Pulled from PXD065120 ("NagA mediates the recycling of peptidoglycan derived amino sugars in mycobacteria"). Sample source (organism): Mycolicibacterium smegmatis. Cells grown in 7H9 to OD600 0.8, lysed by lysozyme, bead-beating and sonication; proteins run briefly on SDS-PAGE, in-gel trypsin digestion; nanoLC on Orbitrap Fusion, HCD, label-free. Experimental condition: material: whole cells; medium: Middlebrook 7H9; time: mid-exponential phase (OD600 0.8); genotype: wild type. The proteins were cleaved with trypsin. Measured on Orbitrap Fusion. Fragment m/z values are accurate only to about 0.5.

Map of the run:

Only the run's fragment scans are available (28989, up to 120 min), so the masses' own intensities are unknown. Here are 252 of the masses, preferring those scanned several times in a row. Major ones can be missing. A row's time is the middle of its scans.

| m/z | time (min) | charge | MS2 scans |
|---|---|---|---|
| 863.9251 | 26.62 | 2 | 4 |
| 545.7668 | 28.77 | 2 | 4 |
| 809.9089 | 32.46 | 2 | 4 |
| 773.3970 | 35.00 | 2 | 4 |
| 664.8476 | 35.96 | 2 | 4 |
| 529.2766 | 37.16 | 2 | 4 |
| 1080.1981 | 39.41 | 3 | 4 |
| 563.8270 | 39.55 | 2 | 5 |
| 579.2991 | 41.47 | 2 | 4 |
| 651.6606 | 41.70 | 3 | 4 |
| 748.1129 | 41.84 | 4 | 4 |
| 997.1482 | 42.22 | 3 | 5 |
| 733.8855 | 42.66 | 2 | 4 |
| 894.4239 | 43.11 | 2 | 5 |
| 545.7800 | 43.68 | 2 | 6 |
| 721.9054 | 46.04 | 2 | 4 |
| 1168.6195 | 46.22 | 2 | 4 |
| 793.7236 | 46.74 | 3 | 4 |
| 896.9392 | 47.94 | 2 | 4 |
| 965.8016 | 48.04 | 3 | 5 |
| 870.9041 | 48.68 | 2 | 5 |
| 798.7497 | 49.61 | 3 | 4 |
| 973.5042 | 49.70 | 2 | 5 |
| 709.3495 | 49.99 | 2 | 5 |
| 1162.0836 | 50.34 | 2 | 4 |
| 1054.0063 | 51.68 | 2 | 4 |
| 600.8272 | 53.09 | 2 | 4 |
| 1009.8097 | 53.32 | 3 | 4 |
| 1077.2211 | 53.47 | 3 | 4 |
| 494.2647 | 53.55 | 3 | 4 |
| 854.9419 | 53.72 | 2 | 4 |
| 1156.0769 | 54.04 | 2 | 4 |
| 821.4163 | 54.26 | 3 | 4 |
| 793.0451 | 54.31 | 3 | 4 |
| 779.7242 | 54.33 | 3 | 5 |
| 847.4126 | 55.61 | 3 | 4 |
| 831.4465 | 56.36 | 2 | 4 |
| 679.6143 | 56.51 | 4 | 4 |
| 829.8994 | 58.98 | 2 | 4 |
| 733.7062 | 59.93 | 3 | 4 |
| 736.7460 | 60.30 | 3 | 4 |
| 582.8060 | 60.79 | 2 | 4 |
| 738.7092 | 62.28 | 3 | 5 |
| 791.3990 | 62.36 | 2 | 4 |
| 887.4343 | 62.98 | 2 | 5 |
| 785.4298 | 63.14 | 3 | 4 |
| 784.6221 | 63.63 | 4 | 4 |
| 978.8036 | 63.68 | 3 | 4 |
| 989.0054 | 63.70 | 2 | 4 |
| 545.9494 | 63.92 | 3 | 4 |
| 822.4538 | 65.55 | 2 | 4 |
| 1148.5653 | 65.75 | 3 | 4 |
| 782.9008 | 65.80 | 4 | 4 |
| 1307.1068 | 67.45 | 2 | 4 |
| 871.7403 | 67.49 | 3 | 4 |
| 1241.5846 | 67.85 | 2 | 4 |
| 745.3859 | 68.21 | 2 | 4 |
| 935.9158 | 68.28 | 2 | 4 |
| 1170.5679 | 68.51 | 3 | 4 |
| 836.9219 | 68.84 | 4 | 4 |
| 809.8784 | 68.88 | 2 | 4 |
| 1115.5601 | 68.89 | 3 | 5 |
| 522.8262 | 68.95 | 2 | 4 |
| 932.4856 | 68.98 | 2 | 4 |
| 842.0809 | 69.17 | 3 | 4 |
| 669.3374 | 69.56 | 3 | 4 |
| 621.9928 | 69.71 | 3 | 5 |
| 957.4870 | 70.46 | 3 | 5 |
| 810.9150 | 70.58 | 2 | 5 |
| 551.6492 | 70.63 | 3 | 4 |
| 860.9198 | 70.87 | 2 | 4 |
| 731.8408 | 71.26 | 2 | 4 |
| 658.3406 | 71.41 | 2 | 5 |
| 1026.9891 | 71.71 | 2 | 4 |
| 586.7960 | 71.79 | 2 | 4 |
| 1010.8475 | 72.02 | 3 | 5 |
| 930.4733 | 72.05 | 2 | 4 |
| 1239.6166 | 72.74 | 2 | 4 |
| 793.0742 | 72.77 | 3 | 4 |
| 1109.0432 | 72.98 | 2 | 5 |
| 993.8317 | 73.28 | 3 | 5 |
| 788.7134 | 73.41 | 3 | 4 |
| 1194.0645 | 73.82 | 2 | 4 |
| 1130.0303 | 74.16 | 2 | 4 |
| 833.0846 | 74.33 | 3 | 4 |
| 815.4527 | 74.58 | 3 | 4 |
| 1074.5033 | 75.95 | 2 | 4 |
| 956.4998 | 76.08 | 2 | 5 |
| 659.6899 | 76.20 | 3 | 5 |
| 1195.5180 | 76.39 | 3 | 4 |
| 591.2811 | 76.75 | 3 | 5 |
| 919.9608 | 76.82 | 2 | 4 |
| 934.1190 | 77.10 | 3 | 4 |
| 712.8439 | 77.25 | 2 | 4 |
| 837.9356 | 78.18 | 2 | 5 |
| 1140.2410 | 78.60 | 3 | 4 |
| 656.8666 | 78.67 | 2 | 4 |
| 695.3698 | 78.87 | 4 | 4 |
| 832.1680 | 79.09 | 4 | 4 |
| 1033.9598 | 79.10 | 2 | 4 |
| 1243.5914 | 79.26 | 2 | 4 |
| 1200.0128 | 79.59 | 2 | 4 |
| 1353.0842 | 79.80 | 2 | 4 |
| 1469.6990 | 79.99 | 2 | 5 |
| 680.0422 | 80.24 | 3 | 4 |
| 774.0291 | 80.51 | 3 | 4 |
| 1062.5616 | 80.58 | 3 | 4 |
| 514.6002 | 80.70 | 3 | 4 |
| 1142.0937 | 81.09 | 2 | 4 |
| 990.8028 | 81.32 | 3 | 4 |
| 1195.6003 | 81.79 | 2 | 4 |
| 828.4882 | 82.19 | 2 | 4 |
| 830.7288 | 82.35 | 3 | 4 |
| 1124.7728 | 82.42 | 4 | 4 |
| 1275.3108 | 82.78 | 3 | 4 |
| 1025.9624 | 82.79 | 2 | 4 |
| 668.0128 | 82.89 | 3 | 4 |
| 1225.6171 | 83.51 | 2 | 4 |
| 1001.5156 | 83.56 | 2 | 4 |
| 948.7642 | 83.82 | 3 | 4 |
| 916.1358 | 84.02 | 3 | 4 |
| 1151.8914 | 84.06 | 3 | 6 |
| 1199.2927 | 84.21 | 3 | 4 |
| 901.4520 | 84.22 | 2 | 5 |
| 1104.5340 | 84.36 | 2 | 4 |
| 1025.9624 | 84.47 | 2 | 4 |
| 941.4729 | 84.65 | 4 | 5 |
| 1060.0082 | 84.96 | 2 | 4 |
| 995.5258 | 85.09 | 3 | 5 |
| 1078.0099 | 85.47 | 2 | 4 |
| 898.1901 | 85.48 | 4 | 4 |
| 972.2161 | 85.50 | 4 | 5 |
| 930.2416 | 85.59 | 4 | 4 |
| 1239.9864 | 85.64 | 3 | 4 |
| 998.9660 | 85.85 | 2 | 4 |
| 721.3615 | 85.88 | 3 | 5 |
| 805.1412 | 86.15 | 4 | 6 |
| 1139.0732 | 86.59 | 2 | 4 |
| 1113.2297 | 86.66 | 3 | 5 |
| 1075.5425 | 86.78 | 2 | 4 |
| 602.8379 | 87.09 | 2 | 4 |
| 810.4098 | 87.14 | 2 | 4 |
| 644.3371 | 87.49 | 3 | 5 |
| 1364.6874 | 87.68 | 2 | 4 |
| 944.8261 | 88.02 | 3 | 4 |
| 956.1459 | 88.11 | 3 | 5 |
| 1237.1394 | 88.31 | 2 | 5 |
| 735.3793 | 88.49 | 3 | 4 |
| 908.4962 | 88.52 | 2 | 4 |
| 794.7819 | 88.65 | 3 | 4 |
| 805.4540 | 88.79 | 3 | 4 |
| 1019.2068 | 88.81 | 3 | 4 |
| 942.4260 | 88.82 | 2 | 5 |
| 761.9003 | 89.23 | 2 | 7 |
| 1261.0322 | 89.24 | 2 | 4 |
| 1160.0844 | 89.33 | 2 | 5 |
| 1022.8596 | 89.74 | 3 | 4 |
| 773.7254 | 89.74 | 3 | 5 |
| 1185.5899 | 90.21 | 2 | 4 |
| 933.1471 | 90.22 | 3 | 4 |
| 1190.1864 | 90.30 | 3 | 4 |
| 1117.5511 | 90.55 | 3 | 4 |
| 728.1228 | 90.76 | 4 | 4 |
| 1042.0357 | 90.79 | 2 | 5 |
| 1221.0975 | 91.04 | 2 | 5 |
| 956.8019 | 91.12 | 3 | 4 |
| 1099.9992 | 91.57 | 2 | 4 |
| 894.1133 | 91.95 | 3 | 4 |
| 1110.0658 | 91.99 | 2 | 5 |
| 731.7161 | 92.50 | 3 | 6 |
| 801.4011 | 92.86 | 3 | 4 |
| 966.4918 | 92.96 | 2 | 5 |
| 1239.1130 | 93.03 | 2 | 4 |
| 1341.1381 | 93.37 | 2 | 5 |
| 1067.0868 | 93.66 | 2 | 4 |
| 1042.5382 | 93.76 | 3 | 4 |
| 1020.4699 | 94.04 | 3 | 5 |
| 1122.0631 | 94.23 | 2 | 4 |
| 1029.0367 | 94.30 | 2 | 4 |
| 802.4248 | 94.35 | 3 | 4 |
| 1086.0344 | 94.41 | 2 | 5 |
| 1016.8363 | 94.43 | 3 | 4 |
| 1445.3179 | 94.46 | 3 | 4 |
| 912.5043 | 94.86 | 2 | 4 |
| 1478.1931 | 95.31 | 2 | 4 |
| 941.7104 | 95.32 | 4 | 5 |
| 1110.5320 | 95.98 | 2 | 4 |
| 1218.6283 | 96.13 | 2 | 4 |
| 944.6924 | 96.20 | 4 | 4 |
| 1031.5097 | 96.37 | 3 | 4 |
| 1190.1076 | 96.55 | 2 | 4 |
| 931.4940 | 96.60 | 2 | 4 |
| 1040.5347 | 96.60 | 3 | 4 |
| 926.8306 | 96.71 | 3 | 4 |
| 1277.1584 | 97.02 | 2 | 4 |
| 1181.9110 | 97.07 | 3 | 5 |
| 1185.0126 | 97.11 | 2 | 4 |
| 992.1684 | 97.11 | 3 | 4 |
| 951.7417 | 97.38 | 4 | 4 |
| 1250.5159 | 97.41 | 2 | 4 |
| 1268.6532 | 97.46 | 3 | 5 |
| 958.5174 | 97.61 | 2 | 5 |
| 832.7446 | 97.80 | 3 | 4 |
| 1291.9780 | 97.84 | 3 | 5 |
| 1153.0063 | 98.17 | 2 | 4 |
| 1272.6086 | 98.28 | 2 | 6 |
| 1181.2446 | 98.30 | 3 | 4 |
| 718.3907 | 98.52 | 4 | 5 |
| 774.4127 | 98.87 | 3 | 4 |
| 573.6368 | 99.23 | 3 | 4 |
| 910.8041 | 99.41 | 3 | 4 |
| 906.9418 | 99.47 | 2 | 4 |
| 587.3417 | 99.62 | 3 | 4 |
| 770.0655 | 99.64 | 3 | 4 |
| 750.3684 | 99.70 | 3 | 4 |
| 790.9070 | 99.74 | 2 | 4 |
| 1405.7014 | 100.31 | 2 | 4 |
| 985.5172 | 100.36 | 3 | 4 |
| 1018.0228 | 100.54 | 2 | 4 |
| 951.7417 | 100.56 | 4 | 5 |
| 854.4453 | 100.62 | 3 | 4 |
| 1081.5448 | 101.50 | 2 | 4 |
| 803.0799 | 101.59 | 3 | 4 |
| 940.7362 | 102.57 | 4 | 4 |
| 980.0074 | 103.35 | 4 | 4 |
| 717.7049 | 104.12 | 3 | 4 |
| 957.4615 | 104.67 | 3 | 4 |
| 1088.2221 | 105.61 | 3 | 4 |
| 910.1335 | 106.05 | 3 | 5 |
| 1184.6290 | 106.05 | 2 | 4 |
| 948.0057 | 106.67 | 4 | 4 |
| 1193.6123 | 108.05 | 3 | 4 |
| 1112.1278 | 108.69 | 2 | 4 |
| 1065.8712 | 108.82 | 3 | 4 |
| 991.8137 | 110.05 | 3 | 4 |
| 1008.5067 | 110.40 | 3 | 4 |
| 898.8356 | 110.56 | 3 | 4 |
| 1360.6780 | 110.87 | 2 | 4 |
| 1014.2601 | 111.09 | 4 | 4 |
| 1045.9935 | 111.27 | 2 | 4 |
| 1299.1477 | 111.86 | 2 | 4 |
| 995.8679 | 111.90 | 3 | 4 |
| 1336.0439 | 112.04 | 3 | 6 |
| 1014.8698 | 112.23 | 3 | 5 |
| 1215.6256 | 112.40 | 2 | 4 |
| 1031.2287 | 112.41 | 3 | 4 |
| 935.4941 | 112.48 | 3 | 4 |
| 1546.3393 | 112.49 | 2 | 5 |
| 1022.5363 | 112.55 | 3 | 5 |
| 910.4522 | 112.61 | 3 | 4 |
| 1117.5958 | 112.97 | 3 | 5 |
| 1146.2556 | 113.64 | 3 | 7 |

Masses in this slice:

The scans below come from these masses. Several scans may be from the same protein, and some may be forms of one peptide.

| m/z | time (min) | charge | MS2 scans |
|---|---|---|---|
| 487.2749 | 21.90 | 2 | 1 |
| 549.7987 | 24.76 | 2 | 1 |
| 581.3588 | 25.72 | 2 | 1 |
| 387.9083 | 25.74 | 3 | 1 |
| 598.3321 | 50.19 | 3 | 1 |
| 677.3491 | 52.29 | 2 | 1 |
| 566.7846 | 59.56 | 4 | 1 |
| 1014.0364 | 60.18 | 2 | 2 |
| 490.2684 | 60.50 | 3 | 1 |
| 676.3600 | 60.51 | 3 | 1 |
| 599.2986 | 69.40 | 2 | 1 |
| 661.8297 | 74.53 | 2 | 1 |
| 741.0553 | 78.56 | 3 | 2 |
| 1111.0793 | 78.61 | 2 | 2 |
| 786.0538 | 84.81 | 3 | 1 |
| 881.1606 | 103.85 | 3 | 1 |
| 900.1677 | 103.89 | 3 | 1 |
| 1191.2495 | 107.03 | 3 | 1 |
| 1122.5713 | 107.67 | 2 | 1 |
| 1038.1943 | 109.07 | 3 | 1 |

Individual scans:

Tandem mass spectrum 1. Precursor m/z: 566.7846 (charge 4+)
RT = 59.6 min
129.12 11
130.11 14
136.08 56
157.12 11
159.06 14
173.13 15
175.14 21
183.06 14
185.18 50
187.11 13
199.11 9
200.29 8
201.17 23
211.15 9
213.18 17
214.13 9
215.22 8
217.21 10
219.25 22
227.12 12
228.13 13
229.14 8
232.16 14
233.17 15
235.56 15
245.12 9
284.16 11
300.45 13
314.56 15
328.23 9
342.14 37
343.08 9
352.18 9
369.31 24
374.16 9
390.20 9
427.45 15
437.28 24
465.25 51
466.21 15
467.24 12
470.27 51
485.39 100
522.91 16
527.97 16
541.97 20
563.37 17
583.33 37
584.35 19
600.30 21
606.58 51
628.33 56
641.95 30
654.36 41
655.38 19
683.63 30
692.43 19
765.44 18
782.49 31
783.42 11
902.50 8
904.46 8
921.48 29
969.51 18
Candidates, best first:
- GRNHYPEDIEATVQAITHGR (secure, 99%)
Source protein: Acyl-CoA synthase (fadD28, Q2M5K3)
Annotated peaks: Y immonium 136.08, y1-H2O 157.12, y1 175.14, y3^2 185.18, y2 232.16, b4^2 233.17, b3 328.23, y3-NH3 or y10^3 352.18, y3 369.31, a4 437.28, b4 465.25, b4+i 466.21, y4 470.27, b8^2 485.39, b9^2 541.97, y5 583.33, y5+i 584.35, a5 600.30, b10^2 606.58, b5 628.33, b11^2 641.95, y6 654.36, y6+i 655.38, b12^2 692.43, y7-NH3 765.44, y7 782.49, y7+i 783.42

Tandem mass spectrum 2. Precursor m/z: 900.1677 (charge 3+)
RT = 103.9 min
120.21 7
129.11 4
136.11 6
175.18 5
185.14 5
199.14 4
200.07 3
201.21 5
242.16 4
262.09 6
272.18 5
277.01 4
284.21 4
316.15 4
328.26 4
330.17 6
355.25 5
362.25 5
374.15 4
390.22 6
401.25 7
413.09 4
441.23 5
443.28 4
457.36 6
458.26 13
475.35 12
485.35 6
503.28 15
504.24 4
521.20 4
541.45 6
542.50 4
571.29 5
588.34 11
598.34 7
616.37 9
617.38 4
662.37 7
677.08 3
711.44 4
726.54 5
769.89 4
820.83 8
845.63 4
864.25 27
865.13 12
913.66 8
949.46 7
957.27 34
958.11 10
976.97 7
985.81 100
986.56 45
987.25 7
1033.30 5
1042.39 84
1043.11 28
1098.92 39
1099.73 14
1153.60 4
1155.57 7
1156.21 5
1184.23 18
Candidates, best first:
- GGFAGLLLGSVSTSVAEAAERPVVVVRG (secure, 99%)
Source protein: UspA domain protein (MSMEI_3854, I7G3Z3)
Annotated peaks: F immonium 120.21, b3 262.09, b5 390.22, a6 475.35, b6-H2O 485.35, b6 503.28, b6+i 504.24, a7 588.34, b7-H2O 598.34, b7 616.37, b7+i 617.38, b8-H2O 711.44, y14^2 726.54, y15^2 769.89, y17^2 864.25, y18^2 913.66, y19^2 957.27, y20^2 985.81, y21^2 1042.39, y22^2 1098.92

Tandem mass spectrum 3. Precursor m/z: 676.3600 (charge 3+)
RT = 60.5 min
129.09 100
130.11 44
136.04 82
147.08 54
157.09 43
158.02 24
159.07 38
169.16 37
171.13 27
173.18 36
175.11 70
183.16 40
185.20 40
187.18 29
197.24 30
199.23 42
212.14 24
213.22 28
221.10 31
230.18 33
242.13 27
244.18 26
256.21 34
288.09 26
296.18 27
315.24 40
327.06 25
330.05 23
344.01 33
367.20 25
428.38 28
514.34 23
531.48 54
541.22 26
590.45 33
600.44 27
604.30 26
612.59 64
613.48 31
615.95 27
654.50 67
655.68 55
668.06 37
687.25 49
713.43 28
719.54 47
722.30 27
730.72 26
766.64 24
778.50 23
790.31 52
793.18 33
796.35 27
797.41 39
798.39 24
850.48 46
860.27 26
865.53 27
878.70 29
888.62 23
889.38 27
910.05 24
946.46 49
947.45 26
Candidates, best first:
- ASAIATTAPVVVGVDGSPASEK (probable, 90%)
Source protein: UspA domain protein (MSMEI_3854, I7G3Z3)
Annotated peaks: y1-H2O 129.09, y1 147.08, b2 159.07, b3-H2O 212.14, b3 230.18, b12^2 541.22, b8 687.25, y8 790.31, b18^2 797.41, b10-H2O 865.53, y9 889.38, y10 946.46, y10+i 947.45

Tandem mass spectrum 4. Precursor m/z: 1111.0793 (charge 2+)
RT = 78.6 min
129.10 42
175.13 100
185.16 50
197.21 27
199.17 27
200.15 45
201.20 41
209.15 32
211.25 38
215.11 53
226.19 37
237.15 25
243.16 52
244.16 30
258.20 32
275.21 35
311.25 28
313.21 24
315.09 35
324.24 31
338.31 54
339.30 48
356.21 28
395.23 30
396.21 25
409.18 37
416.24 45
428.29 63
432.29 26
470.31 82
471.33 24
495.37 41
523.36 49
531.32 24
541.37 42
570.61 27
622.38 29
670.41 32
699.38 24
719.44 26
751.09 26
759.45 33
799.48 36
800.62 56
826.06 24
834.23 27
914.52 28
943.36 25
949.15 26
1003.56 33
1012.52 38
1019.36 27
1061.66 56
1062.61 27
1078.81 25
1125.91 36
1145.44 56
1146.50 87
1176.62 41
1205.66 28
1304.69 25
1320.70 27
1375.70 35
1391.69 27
Candidates, best first:
- GAPLLAVHAWSDANVAGYPGVR (secure, 99%)
Source protein: UspA domain protein (MSMEI_3854, I7G3Z3)
Annotated peaks: b2 129.10, y1 175.13, b3 226.19, a4 311.25, y3-H2O 313.21, y4 428.29, a6 495.37, b6 523.36, b7 622.38, y7 719.44, b8 759.45, y15^2 800.62, y9-H2O 914.52, y10 1003.56, y12 1205.66, y13 1391.69

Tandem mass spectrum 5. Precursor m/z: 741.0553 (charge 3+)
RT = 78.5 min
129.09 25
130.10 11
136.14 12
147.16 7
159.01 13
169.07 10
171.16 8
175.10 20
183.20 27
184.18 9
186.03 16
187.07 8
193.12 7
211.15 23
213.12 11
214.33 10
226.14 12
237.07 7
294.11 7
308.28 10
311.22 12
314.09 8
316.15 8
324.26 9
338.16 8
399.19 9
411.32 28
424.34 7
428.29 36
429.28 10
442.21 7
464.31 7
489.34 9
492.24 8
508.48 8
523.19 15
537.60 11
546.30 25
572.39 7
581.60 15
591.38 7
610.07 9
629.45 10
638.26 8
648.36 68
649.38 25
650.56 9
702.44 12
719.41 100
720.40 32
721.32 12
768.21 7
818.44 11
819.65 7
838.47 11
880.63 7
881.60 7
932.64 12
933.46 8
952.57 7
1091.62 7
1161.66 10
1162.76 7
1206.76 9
The same neutral mass as scan 4, in a different charge state and at about the same time. Recurring here: that scan's b2, b3, y1, y4 and y7.
Candidates, best first:
- GAPLLAVHAWSDANVAGYPGVR (secure, 99%)
Source protein: UspA domain protein (MSMEI_3854, I7G3Z3)
Annotated peaks: b2 129.09, Y immonium 136.14, W immonium 159.01, y1 175.10, b3 226.14, a4 311.22, y4-NH3 411.32, a5 424.34, y4 428.29, y4+i 429.28, y5 591.38, b12^2 610.07, y6 648.36, y6+i 649.38, b14^2 or y7-NH3 702.44, y7 719.41, y7+i 720.40, y8 818.44, y9 932.64, y9+i 933.46

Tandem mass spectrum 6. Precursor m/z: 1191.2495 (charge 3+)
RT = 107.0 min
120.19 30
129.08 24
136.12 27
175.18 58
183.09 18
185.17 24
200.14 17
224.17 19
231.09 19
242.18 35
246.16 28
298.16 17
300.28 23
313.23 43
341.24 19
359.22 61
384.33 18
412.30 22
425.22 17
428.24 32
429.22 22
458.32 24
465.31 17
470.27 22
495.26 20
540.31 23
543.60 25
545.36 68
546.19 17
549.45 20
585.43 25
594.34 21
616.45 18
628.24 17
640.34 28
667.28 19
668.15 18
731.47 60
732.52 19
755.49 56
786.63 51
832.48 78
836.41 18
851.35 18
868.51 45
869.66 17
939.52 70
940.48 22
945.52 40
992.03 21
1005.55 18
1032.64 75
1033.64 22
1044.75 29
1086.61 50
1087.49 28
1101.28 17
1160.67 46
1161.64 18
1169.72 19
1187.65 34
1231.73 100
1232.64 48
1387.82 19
Candidates, best first:
- ASLRPDDIAFTFTDYDGDPSGVAQSLTWSVLAR (secure, 99%)
Source protein: Acyl-CoA synthase (fadD28, Q2M5K3)
Annotated peaks: F immonium 120.19, Y immonium 136.12, y1 175.18, y2 246.16, y3-H2O 341.24, y3 359.22, b4 428.24, y4 458.32, b9^2 470.27, y5 545.36, y5+i 546.19, b11^2 594.34, y11^2 616.45, b6 640.34, y6 731.47, y6+i 732.52, b7 755.49, y15^2 786.63, y7 832.48, b8 868.51, b8+i 869.66, b9 939.52, b9+i 940.48, y8 945.52, b18-H2O^2 992.03, y9 1032.64, y9+i 1033.64, b10 1086.61, b10+i 1087.49, y30^3 1101.28, y10 1160.67, y10+i 1161.64, b11 1187.65, y11 1231.73, y11+i 1232.64, y13 1387.82

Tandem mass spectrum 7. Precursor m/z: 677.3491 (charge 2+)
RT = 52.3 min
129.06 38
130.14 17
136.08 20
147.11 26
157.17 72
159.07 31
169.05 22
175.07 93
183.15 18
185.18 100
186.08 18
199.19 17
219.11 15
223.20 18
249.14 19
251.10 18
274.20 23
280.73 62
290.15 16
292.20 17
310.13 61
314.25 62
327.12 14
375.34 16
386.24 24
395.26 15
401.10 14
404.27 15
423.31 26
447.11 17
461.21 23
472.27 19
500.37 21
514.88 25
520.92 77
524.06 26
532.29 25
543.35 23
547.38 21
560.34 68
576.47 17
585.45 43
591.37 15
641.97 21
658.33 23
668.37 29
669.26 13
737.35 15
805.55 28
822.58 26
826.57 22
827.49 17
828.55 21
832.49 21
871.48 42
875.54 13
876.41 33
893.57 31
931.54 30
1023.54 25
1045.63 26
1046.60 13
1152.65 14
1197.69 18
Candidates, best first:
- ALEFAFDAASRR (secure, 99%)
Source protein: UspA domain protein (MSMEI_3854, I7G3Z3)
Annotated peaks: a2 or y1-H2O 157.17, y1 175.07, b2 185.18, b3 314.25, b4 461.21, y4-NH3 472.27, y9^2 520.92, b5 532.29, y5-NH3 543.35, y5 560.34, y10^2 585.45, y11^2 641.97, y6-NH3 658.33, precursor-H2O^2 668.37, y7 822.58, y8-H2O 875.54, y8 893.57, b10 1023.54

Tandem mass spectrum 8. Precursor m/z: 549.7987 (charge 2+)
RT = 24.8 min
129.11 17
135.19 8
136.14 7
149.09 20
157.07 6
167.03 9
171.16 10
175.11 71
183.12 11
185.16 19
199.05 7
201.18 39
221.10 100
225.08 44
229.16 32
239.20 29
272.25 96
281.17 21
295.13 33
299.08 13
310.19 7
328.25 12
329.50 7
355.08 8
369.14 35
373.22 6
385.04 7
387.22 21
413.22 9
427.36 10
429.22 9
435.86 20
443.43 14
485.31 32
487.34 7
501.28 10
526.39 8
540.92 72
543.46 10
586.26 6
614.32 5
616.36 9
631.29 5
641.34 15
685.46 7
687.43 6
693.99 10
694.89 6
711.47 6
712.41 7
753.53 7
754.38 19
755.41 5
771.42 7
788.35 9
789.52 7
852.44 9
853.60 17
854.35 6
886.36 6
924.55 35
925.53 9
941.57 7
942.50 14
Candidates, best first:
- EVVLDRPDR (secure, 99%)
Source protein: UspA domain protein (MSMEI_3854, I7G3Z3)
Annotated peaks: y1-H2O 157.07, y1 175.11, a2 201.18, b2 229.16, y4^2 272.25, b3-H2O 310.19, b3 328.25, y3 387.22, y7^2 435.86, y8^2 485.31, y4-NH3 526.39, precursor-H2O^2 540.92, y4 543.46, y5-NH3 641.34, b6 712.41, y6-H2O 753.53, y6-NH3 754.38, y6-NH3+i 755.41, y6 771.42, b8 924.55, b8+i 925.53

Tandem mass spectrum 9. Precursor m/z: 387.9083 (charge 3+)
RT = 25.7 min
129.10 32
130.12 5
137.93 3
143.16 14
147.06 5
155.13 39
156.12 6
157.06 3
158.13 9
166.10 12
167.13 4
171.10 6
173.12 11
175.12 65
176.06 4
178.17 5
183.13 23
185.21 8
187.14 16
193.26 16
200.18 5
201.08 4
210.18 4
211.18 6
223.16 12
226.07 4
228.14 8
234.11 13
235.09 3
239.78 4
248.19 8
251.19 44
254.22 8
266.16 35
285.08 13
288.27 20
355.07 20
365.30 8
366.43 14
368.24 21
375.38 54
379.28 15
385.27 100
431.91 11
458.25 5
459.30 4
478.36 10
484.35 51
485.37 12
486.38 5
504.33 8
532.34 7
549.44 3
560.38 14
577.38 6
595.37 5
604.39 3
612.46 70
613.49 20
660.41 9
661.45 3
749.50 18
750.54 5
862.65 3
Candidates, best first:
- EAVLHKVPLR (secure, 99%)
Source protein: UspA domain protein (MSMEI_3854, I7G3Z3)
Annotated peaks: y1-NH3 158.13, a2 173.12, y1 175.12, b2-H2O 183.13, y3^2 193.26, y2 288.27, y3-NH3 368.24, y6^2 375.38, y3 385.27, y7^2 431.91, y4 484.35, y4+i 485.37, b5-H2O 532.34, y5-NH3 595.37, y5 612.46, y5+i 613.49, b6-H2O 660.41, b6-H2O+i 661.45, y6 749.50, y6+i 750.54, y7 862.65

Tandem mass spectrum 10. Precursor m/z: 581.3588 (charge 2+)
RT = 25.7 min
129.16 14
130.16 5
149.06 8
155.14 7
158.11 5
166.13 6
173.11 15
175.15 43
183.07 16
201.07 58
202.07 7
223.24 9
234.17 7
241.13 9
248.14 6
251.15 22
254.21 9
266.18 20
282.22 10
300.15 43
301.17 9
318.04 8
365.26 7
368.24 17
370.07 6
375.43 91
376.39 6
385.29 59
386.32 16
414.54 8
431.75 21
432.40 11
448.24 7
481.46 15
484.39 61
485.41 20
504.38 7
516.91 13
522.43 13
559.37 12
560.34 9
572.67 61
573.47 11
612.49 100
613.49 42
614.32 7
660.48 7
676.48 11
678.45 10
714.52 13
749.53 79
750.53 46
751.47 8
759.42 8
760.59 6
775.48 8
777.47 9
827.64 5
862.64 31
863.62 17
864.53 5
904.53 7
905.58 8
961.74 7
The same neutral mass as scan 9, at another charge and at about the same time. Shared peaks include scan 9's y1, y3, y4, y5, y6, y6^2, y7 and y7^2.
Candidates, best first:
- EAVLHKVPLR (secure, 99%)
Source protein: UspA domain protein (MSMEI_3854, I7G3Z3)
Annotated peaks: y1-NH3 158.11, a2 173.11, y1 175.15, b2-H2O 183.07, b2 201.07, b3-H2O 282.22, b3 300.15, y3-NH3 368.24, y6^2 375.43, y3 385.29, y3+i 386.32, y7^2 431.75, y8^2 481.46, y4 484.39, y4+i 485.41, y9^2 516.91, precursor-H2O^2 572.67, y5 612.49, y5+i 613.49, b6-H2O 660.48, b6 678.45, y6 749.53, y6+i 750.53, b7-H2O 759.42, b7 777.47, y7 862.64, y7+i 863.62, y8 961.74

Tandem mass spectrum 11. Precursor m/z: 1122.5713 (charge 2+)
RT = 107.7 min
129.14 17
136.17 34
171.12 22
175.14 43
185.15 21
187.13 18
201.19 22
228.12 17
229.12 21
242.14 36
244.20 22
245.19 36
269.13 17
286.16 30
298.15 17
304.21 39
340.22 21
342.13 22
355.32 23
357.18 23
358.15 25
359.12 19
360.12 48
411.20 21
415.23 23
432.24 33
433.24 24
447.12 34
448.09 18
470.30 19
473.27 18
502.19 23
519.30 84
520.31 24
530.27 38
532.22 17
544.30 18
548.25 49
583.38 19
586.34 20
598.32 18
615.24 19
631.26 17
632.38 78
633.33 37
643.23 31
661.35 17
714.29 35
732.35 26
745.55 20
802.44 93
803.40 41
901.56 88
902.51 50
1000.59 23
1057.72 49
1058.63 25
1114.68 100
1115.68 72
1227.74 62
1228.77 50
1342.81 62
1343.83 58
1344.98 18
Candidates, best first:
- TSDEDLAGLDLGGVVGIISGAER (secure, 99%)
Source protein: Acyl-CoA synthase (fadD28, Q2M5K3)
Annotated peaks: b2-H2O 171.12, y1 175.14, b3-H2O 286.16, y2 or b3 304.21, y3-H2O 357.18, b4-H2O or y4-NH3 415.23, y4 432.24, b4 433.24, y5-NH3 502.19, y5 519.30, y5+i 520.31, b5-H2O 530.27, b5 548.25, y6 632.38, y6+i 633.33, b6-H2O 643.23, b6 661.35, b7-H2O 714.29, b7 732.35, y7 745.55, y8 802.44, y8+i 803.40, y9 901.56, y10 1000.59, y11 1057.72, y11+i 1058.63, y12 1114.68, y12+i 1115.68, y13 1227.74, y13+i 1228.77, y14 1342.81, y14+i 1343.83

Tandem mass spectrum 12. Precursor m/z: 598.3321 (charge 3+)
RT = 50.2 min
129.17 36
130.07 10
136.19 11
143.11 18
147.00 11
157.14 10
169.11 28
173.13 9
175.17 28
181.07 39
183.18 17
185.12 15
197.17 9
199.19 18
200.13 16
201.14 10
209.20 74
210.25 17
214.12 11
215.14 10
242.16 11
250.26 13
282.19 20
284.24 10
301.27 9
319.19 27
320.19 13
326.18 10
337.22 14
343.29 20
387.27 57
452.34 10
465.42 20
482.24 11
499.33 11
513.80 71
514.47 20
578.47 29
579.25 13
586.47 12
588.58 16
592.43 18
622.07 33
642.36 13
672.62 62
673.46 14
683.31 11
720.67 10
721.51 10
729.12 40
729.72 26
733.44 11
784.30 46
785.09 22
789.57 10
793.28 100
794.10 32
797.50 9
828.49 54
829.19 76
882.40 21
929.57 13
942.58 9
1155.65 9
Candidates, best first:
- HAQLTSPVAFLERPAR (secure, 99%)
Source protein: Acyl-CoA synthase (fadD28, Q2M5K3)
Annotated peaks: y1-H2O 157.14, b3^2 169.11, y1 175.17, a2 181.07, b2 209.20, y4^2 250.26, b3-H2O 319.19, y3-NH3 326.18, b3 337.22, y3 343.29, y4 499.33, y10^2 578.47, precursor-H2O^3 592.43, y11^2 622.07, y12^2 672.62, y13^2 729.12, y14^2 793.28, y15^2 828.49, y10 1155.65

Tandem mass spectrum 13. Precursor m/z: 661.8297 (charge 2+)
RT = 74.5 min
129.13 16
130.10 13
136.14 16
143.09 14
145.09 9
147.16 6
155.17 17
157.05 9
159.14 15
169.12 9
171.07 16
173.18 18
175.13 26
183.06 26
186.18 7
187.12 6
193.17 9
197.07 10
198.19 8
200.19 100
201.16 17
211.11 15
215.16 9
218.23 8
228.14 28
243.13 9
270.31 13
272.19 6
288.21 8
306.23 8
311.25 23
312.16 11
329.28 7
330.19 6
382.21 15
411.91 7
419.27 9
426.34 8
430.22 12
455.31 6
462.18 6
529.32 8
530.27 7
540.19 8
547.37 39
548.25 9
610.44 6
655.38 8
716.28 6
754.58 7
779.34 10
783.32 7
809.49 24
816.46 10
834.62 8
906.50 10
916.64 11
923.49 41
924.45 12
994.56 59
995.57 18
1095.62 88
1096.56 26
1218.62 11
Candidates, best first:
- NLTANFDQLMR (secure, 99%)
Source protein: Acyl-CoA synthase (fadD28, Q2M5K3)
Annotated peaks: y1 175.13, a2 200.19, b2-NH3 211.11, b2 228.14, y2-H2O 288.21, y2 306.23, b3-H2O 311.25, b3 329.28, b4-H2O 382.21, y3 419.27, y7^2 462.18, y4-H2O 529.32, y4 547.37, y4+i 548.25, y6 809.49, y7-NH3 906.50, y7 923.49, y7+i 924.45, y8 994.56, y8+i 995.57, y9 1095.62, y9+i 1096.56

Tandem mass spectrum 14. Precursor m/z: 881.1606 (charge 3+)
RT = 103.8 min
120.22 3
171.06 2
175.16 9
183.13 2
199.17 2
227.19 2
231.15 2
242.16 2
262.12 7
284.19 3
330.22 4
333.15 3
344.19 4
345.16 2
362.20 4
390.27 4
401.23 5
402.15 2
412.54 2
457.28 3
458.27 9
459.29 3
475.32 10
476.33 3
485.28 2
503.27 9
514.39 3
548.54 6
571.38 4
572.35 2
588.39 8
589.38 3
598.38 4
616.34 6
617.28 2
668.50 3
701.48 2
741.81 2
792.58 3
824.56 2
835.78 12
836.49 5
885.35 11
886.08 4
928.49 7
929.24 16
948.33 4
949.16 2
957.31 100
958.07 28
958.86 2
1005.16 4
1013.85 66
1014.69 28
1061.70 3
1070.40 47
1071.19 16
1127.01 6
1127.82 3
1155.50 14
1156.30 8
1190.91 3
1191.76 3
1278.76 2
Against scan 2, the neutral mass is about 57.02 Da lighter. Shared peaks include that scan's b3, b5, b6 and b7. Shifted by that mass, divided by the ion's charge: scan 2's y17^2 to 835.78 (y16^2 here), y18^2 to 885.35 (y17^2 here), y19^2 to 928.49 (y18^2 here), y20^2 to 957.31 (y19^2 here), y21^2 to 1013.85 (y20^2 here).
Candidates, best first:
- GGFAGLLLGSVSTSVAEAAERPVVVVR (secure, 99%)
Source protein: UspA domain protein (MSMEI_3854, I7G3Z3)
Annotated peaks: F immonium 120.22, y1 175.16, b3 262.12, b4 333.15, b5 390.27, a6 475.32, b6-H2O 485.28, b6 503.27, y5 571.38, y5+i 572.35, b7-H2O 598.38, b7 616.34, b7+i 617.28, y6 668.50, y7 824.56, y16^2 835.78, y17^2 885.35, y18^2 928.49, y19^2 957.31, y20^2 1013.85, y21^2 1070.40, y23^2 1155.50, y24^2 1190.91, y12-NH3 1278.76

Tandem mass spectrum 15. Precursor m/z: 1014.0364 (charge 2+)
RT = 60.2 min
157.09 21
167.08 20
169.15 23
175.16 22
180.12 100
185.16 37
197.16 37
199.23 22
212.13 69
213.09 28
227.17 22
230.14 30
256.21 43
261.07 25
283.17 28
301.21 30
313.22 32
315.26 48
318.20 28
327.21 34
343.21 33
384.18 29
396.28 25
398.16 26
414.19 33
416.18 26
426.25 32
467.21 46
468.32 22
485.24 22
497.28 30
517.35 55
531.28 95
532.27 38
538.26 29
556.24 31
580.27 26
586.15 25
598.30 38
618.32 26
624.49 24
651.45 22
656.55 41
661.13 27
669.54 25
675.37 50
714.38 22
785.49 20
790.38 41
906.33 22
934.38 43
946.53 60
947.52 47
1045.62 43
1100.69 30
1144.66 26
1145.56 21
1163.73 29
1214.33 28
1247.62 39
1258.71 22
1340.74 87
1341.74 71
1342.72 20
Same neutral mass as scan 3, at another charge and at about the same time. Shared peaks include that scan's b3, y8 and y10.
Candidates, best first:
- ASAIATTAPVVVGVDGSPASEK (secure, 99%)
Source protein: UspA domain protein (MSMEI_3854, I7G3Z3)
Annotated peaks: b3-H2O 212.13, b3 230.14, a4 315.26, b4 343.21, b5-H2O 396.28, b5 414.19, y4-H2O 416.18, b6-H2O 497.28, y5 531.28, y5+i 532.27, b7-H2O 598.30, y6 618.32, y7 675.37, y8 790.38, y10 946.53, y11 1045.62, y12 1144.66, y12+i 1145.56, y14 1340.74, y14+i 1341.74

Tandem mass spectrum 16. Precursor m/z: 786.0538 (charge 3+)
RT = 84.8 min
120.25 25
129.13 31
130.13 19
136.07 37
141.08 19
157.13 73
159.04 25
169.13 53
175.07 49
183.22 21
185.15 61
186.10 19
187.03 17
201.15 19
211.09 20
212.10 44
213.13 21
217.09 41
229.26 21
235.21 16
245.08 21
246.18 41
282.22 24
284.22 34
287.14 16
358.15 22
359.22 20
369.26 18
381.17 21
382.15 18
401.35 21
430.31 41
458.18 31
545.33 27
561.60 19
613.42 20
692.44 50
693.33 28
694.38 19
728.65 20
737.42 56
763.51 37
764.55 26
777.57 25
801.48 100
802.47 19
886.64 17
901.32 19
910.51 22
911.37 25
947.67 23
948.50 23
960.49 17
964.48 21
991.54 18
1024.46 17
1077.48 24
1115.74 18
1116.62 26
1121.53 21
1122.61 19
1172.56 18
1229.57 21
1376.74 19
Candidates, best first:
- ALAENPHAWSSAPNFAFDLAAR (secure, 99%)
Source protein: Acyl-CoA synthase (fadD28, Q2M5K3)
Annotated peaks: F immonium 120.25, a2 or y1-H2O 157.13, W immonium 159.04, y1 175.07, b2 185.15, y2 246.18, y4 430.31, y5 545.33, y10^2 561.60, y6 692.44, y6+i 693.33, y7 763.51, y8 910.51, y9 1024.46, b10 1077.48, y10 1121.53, y10+i 1122.61

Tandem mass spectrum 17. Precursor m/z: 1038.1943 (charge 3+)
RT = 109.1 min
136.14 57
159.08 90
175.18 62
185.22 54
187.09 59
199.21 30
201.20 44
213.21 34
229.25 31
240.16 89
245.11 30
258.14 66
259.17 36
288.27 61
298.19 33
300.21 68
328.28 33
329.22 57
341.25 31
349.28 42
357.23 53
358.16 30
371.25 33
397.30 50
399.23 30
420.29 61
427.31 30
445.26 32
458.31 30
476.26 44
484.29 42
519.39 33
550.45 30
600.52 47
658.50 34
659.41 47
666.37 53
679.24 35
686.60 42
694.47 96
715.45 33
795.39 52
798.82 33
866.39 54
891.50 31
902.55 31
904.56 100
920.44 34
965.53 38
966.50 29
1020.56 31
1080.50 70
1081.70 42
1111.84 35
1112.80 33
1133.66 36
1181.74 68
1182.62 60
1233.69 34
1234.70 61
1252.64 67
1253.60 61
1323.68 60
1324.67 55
Candidates, best first:
- VSAVFADTEPTVVLTTSAAATDVAEFVASSR (secure, 99%)
Source protein: Acyl-CoA synthase (fadD28, Q2M5K3)
Annotated peaks: a2 159.08, y1 175.18, b2 187.09, b3-H2O 240.16, y2-NH3 245.11, b3 258.14, y3 349.28, b4 357.23, y4 420.29, y5 519.39, y6 666.37, y7 795.39, y8 866.39, b9 920.44, y9 965.53, y10 1080.50, y10+i 1081.70, y12 1252.64, y12+i 1253.60, y13 1323.68, y13+i 1324.67

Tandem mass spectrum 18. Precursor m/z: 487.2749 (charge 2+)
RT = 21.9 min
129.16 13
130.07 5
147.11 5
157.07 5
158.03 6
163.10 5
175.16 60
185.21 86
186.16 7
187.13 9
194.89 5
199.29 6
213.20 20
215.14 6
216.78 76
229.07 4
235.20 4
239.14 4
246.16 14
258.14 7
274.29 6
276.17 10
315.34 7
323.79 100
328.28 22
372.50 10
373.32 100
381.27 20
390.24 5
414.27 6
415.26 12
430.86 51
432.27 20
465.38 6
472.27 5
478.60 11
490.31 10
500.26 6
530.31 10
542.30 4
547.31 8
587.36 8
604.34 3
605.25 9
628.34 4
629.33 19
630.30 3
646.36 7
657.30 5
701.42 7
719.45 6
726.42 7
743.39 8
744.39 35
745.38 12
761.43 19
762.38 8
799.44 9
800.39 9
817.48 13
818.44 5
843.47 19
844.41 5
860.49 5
Candidates, best first:
- IVDVDTRR (secure, 99%)
Source protein: Acyl-CoA synthase (fadD28, Q2M5K3)
Annotated peaks: y1-NH3 158.03, y1 175.16, a2 185.21, b2 213.20, y4^2 274.29, y5^2 323.79, b3 328.28, y6^2 381.27, y3-H2O 414.27, y3-NH3 415.26, y7^2 430.86, y3 432.27, precursor-H2O^2 478.60, y4-NH3 530.31, b5 542.30, y4 547.31, y5-H2O 628.34, y5-NH3 629.33, y5-NH3+i 630.30, y5 646.36, y6-H2O 743.39, y6-NH3 744.39, y6-NH3+i 745.38, y6 761.43, y6+i 762.38, b7 799.44, y7-NH3 843.47, y7-NH3+i 844.41, y7 860.49

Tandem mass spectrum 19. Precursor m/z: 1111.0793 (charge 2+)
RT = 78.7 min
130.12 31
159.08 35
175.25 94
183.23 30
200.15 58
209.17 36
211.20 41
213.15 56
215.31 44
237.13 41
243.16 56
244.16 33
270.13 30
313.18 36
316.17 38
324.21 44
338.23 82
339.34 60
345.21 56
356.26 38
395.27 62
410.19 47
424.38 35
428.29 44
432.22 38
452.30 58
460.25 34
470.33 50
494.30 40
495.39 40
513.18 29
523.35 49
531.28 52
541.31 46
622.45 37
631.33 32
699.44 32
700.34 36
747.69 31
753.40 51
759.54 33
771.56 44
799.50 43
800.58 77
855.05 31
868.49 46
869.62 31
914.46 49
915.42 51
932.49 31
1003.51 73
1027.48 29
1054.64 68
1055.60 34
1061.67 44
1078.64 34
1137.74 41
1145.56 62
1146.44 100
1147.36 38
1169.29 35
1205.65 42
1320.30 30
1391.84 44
The same precursor as scan 4 and at about the same time. Shared peaks include that scan's b6, b7, b8, y1, y4, y10, y12 and y13.
Candidates, best first:
- GAPLLAVHAWSDANVAGYPGVR (secure, 99%)
Source protein: UspA domain protein (MSMEI_3854, I7G3Z3)
Annotated peaks: W immonium 159.08, y1 175.25, y3-H2O 313.18, y4 428.29, b5 452.30, b6 523.35, b7 622.45, b8 759.54, y15^2 or y8-H2O 800.58, y9-H2O 914.46, y9 932.49, y10 1003.51, y12 1205.65, y13 1391.84

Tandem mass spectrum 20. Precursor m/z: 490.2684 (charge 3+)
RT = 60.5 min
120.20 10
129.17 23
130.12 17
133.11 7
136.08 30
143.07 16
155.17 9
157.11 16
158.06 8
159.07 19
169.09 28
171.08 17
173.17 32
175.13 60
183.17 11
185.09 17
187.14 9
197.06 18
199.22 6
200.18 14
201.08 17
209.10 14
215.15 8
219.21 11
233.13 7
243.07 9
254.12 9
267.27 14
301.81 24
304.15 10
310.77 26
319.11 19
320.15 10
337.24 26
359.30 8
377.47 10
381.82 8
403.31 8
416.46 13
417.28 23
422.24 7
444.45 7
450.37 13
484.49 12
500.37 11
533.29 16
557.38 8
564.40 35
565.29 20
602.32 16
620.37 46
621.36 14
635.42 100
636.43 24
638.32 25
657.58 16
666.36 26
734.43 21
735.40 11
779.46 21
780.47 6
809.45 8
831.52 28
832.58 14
Relative to scan 12, this peptide measures about 324.19 Da lighter. The peaks in common include that scan's b2, b3, b3^2 and y1. Moved by the same mass, divided by the ion's charge: that scan's y10 to 831.52 (y7 here), y10^2 to 416.46 (y7^2 here), y15^2 to 666.36 (y12^2 here).
Candidates, best first:
- HAQLTSPVAFLER (secure, 99%)
Source protein: Acyl-CoA synthase (fadD28, Q2M5K3)
Annotated peaks: F immonium 120.20, y1-H2O 157.11, b3^2 169.09, y1 175.13, b2 209.10, y2 304.15, b3 337.24, y7^2 416.46, y3 417.28, a4 422.24, b9-H2O^2 444.45, b4 450.37, precursor-H2O^3 484.49, b5-H2O 533.29, y4 564.40, b6-H2O 620.37, b6-H2O+i 621.36, y5 635.42, y5+i 636.43, b6 638.32, y12^2 666.36, y6 734.43, y7 831.52, y7+i 832.58

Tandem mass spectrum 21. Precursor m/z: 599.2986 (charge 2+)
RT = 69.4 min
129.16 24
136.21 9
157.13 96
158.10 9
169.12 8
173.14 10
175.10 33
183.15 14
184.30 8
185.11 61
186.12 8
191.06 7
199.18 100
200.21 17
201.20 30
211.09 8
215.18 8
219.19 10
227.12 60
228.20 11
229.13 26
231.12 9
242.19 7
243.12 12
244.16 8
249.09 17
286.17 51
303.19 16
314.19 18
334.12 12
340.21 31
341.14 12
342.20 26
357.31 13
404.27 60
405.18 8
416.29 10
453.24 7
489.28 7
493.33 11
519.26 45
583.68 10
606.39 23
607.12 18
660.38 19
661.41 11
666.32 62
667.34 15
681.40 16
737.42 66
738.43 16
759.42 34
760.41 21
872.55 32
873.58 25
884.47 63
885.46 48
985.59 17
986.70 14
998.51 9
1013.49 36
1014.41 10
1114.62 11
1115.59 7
Relative to scan 7, this peptide measures about 156.10 Da lighter. The peaks in common include scan 7's b2, b3 and y1. Moved by the same mass: that scan's y5 to 404.27 (y4 here), y7 to 666.32 (y6 here), y8 to 737.42 (y7 here).
Candidates, best first:
- ALEFAFDAASR (secure, 99%)
Source protein: UspA domain protein (MSMEI_3854, I7G3Z3)
Annotated peaks: a2 or y1-H2O 157.13, y1 175.10, b2 185.11, a3 286.17, b3 314.19, y4 404.27, y4+i 405.18, y5 519.26, y6 666.32, y6+i 667.34, y7 737.42, y7+i 738.43, y8 884.47, y9 1013.49, y9+i 1014.41

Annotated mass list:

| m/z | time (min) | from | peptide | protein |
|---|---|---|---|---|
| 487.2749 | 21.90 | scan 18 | IVDVDTRR | fadD28 |
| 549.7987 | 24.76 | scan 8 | EVVLDRPDR | UspA domain protein (I7G3Z3) |
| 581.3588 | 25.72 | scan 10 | EAVLHKVPLR | UspA domain protein (I7G3Z3) |
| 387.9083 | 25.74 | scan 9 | EAVLHKVPLR | UspA domain protein (I7G3Z3) |
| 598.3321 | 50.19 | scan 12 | HAQLTSPVAFLERPAR | fadD28 |
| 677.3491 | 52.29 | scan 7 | ALEFAFDAASRR | UspA domain protein (I7G3Z3) |
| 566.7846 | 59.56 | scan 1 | GRNHYPEDIEATVQAITHGR | fadD28 |
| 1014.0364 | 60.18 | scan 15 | ASAIATTAPVVVGVDGSPASEK | UspA domain protein (I7G3Z3) |
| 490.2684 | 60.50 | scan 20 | HAQLTSPVAFLER | fadD28 |
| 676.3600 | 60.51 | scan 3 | ASAIATTAPVVVGVDGSPASEK | UspA domain protein (I7G3Z3) |
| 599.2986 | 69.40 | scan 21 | ALEFAFDAASR | UspA domain protein (I7G3Z3) |
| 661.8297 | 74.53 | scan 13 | NLTANFDQLMR | fadD28 |
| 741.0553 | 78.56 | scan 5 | GAPLLAVHAWSDANVAGYPGVR | UspA domain protein (I7G3Z3) |
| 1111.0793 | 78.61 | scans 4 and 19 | GAPLLAVHAWSDANVAGYPGVR | UspA domain protein (I7G3Z3) |
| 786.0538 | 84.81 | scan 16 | ALAENPHAWSSAPNFAFDLAAR | fadD28 |
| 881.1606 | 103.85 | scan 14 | GGFAGLLLGSVSTSVAEAAERPVVVVR | UspA domain protein (I7G3Z3) |
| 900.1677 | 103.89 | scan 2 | GGFAGLLLGSVSTSVAEAAERPVVVVRG | UspA domain protein (I7G3Z3) |
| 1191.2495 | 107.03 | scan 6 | ASLRPDDIAFTFTDYDGDPSGVAQSLTWSVLAR | fadD28 |
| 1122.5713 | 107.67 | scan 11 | TSDEDLAGLDLGGVVGIISGAER | fadD28 |
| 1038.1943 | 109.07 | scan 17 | VSAVFADTEPTVVLTTSAAATDVAEFVASSR | fadD28 |

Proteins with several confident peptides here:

- Scans 1, 6, 11, 12, 13, 16, 17, 18 and 20: 9 peptides of Acyl-CoA synthase (fadD28, Q2M5K3). These scans cover residues 6-38, 96-126, 180-190, 229-244, 248-269, 271-293, 377-384 and 459-478 of its 569 residues.
- Scans 2, 3, 4, 5, 7, 8, 9, 10, 14, 15, 19 and 21: 8 peptides of UspA domain protein (MSMEI_3854, I7G3Z3). These scans cover residues 30-39, 155-210, 241-249 and 269-296 of its 296 residues.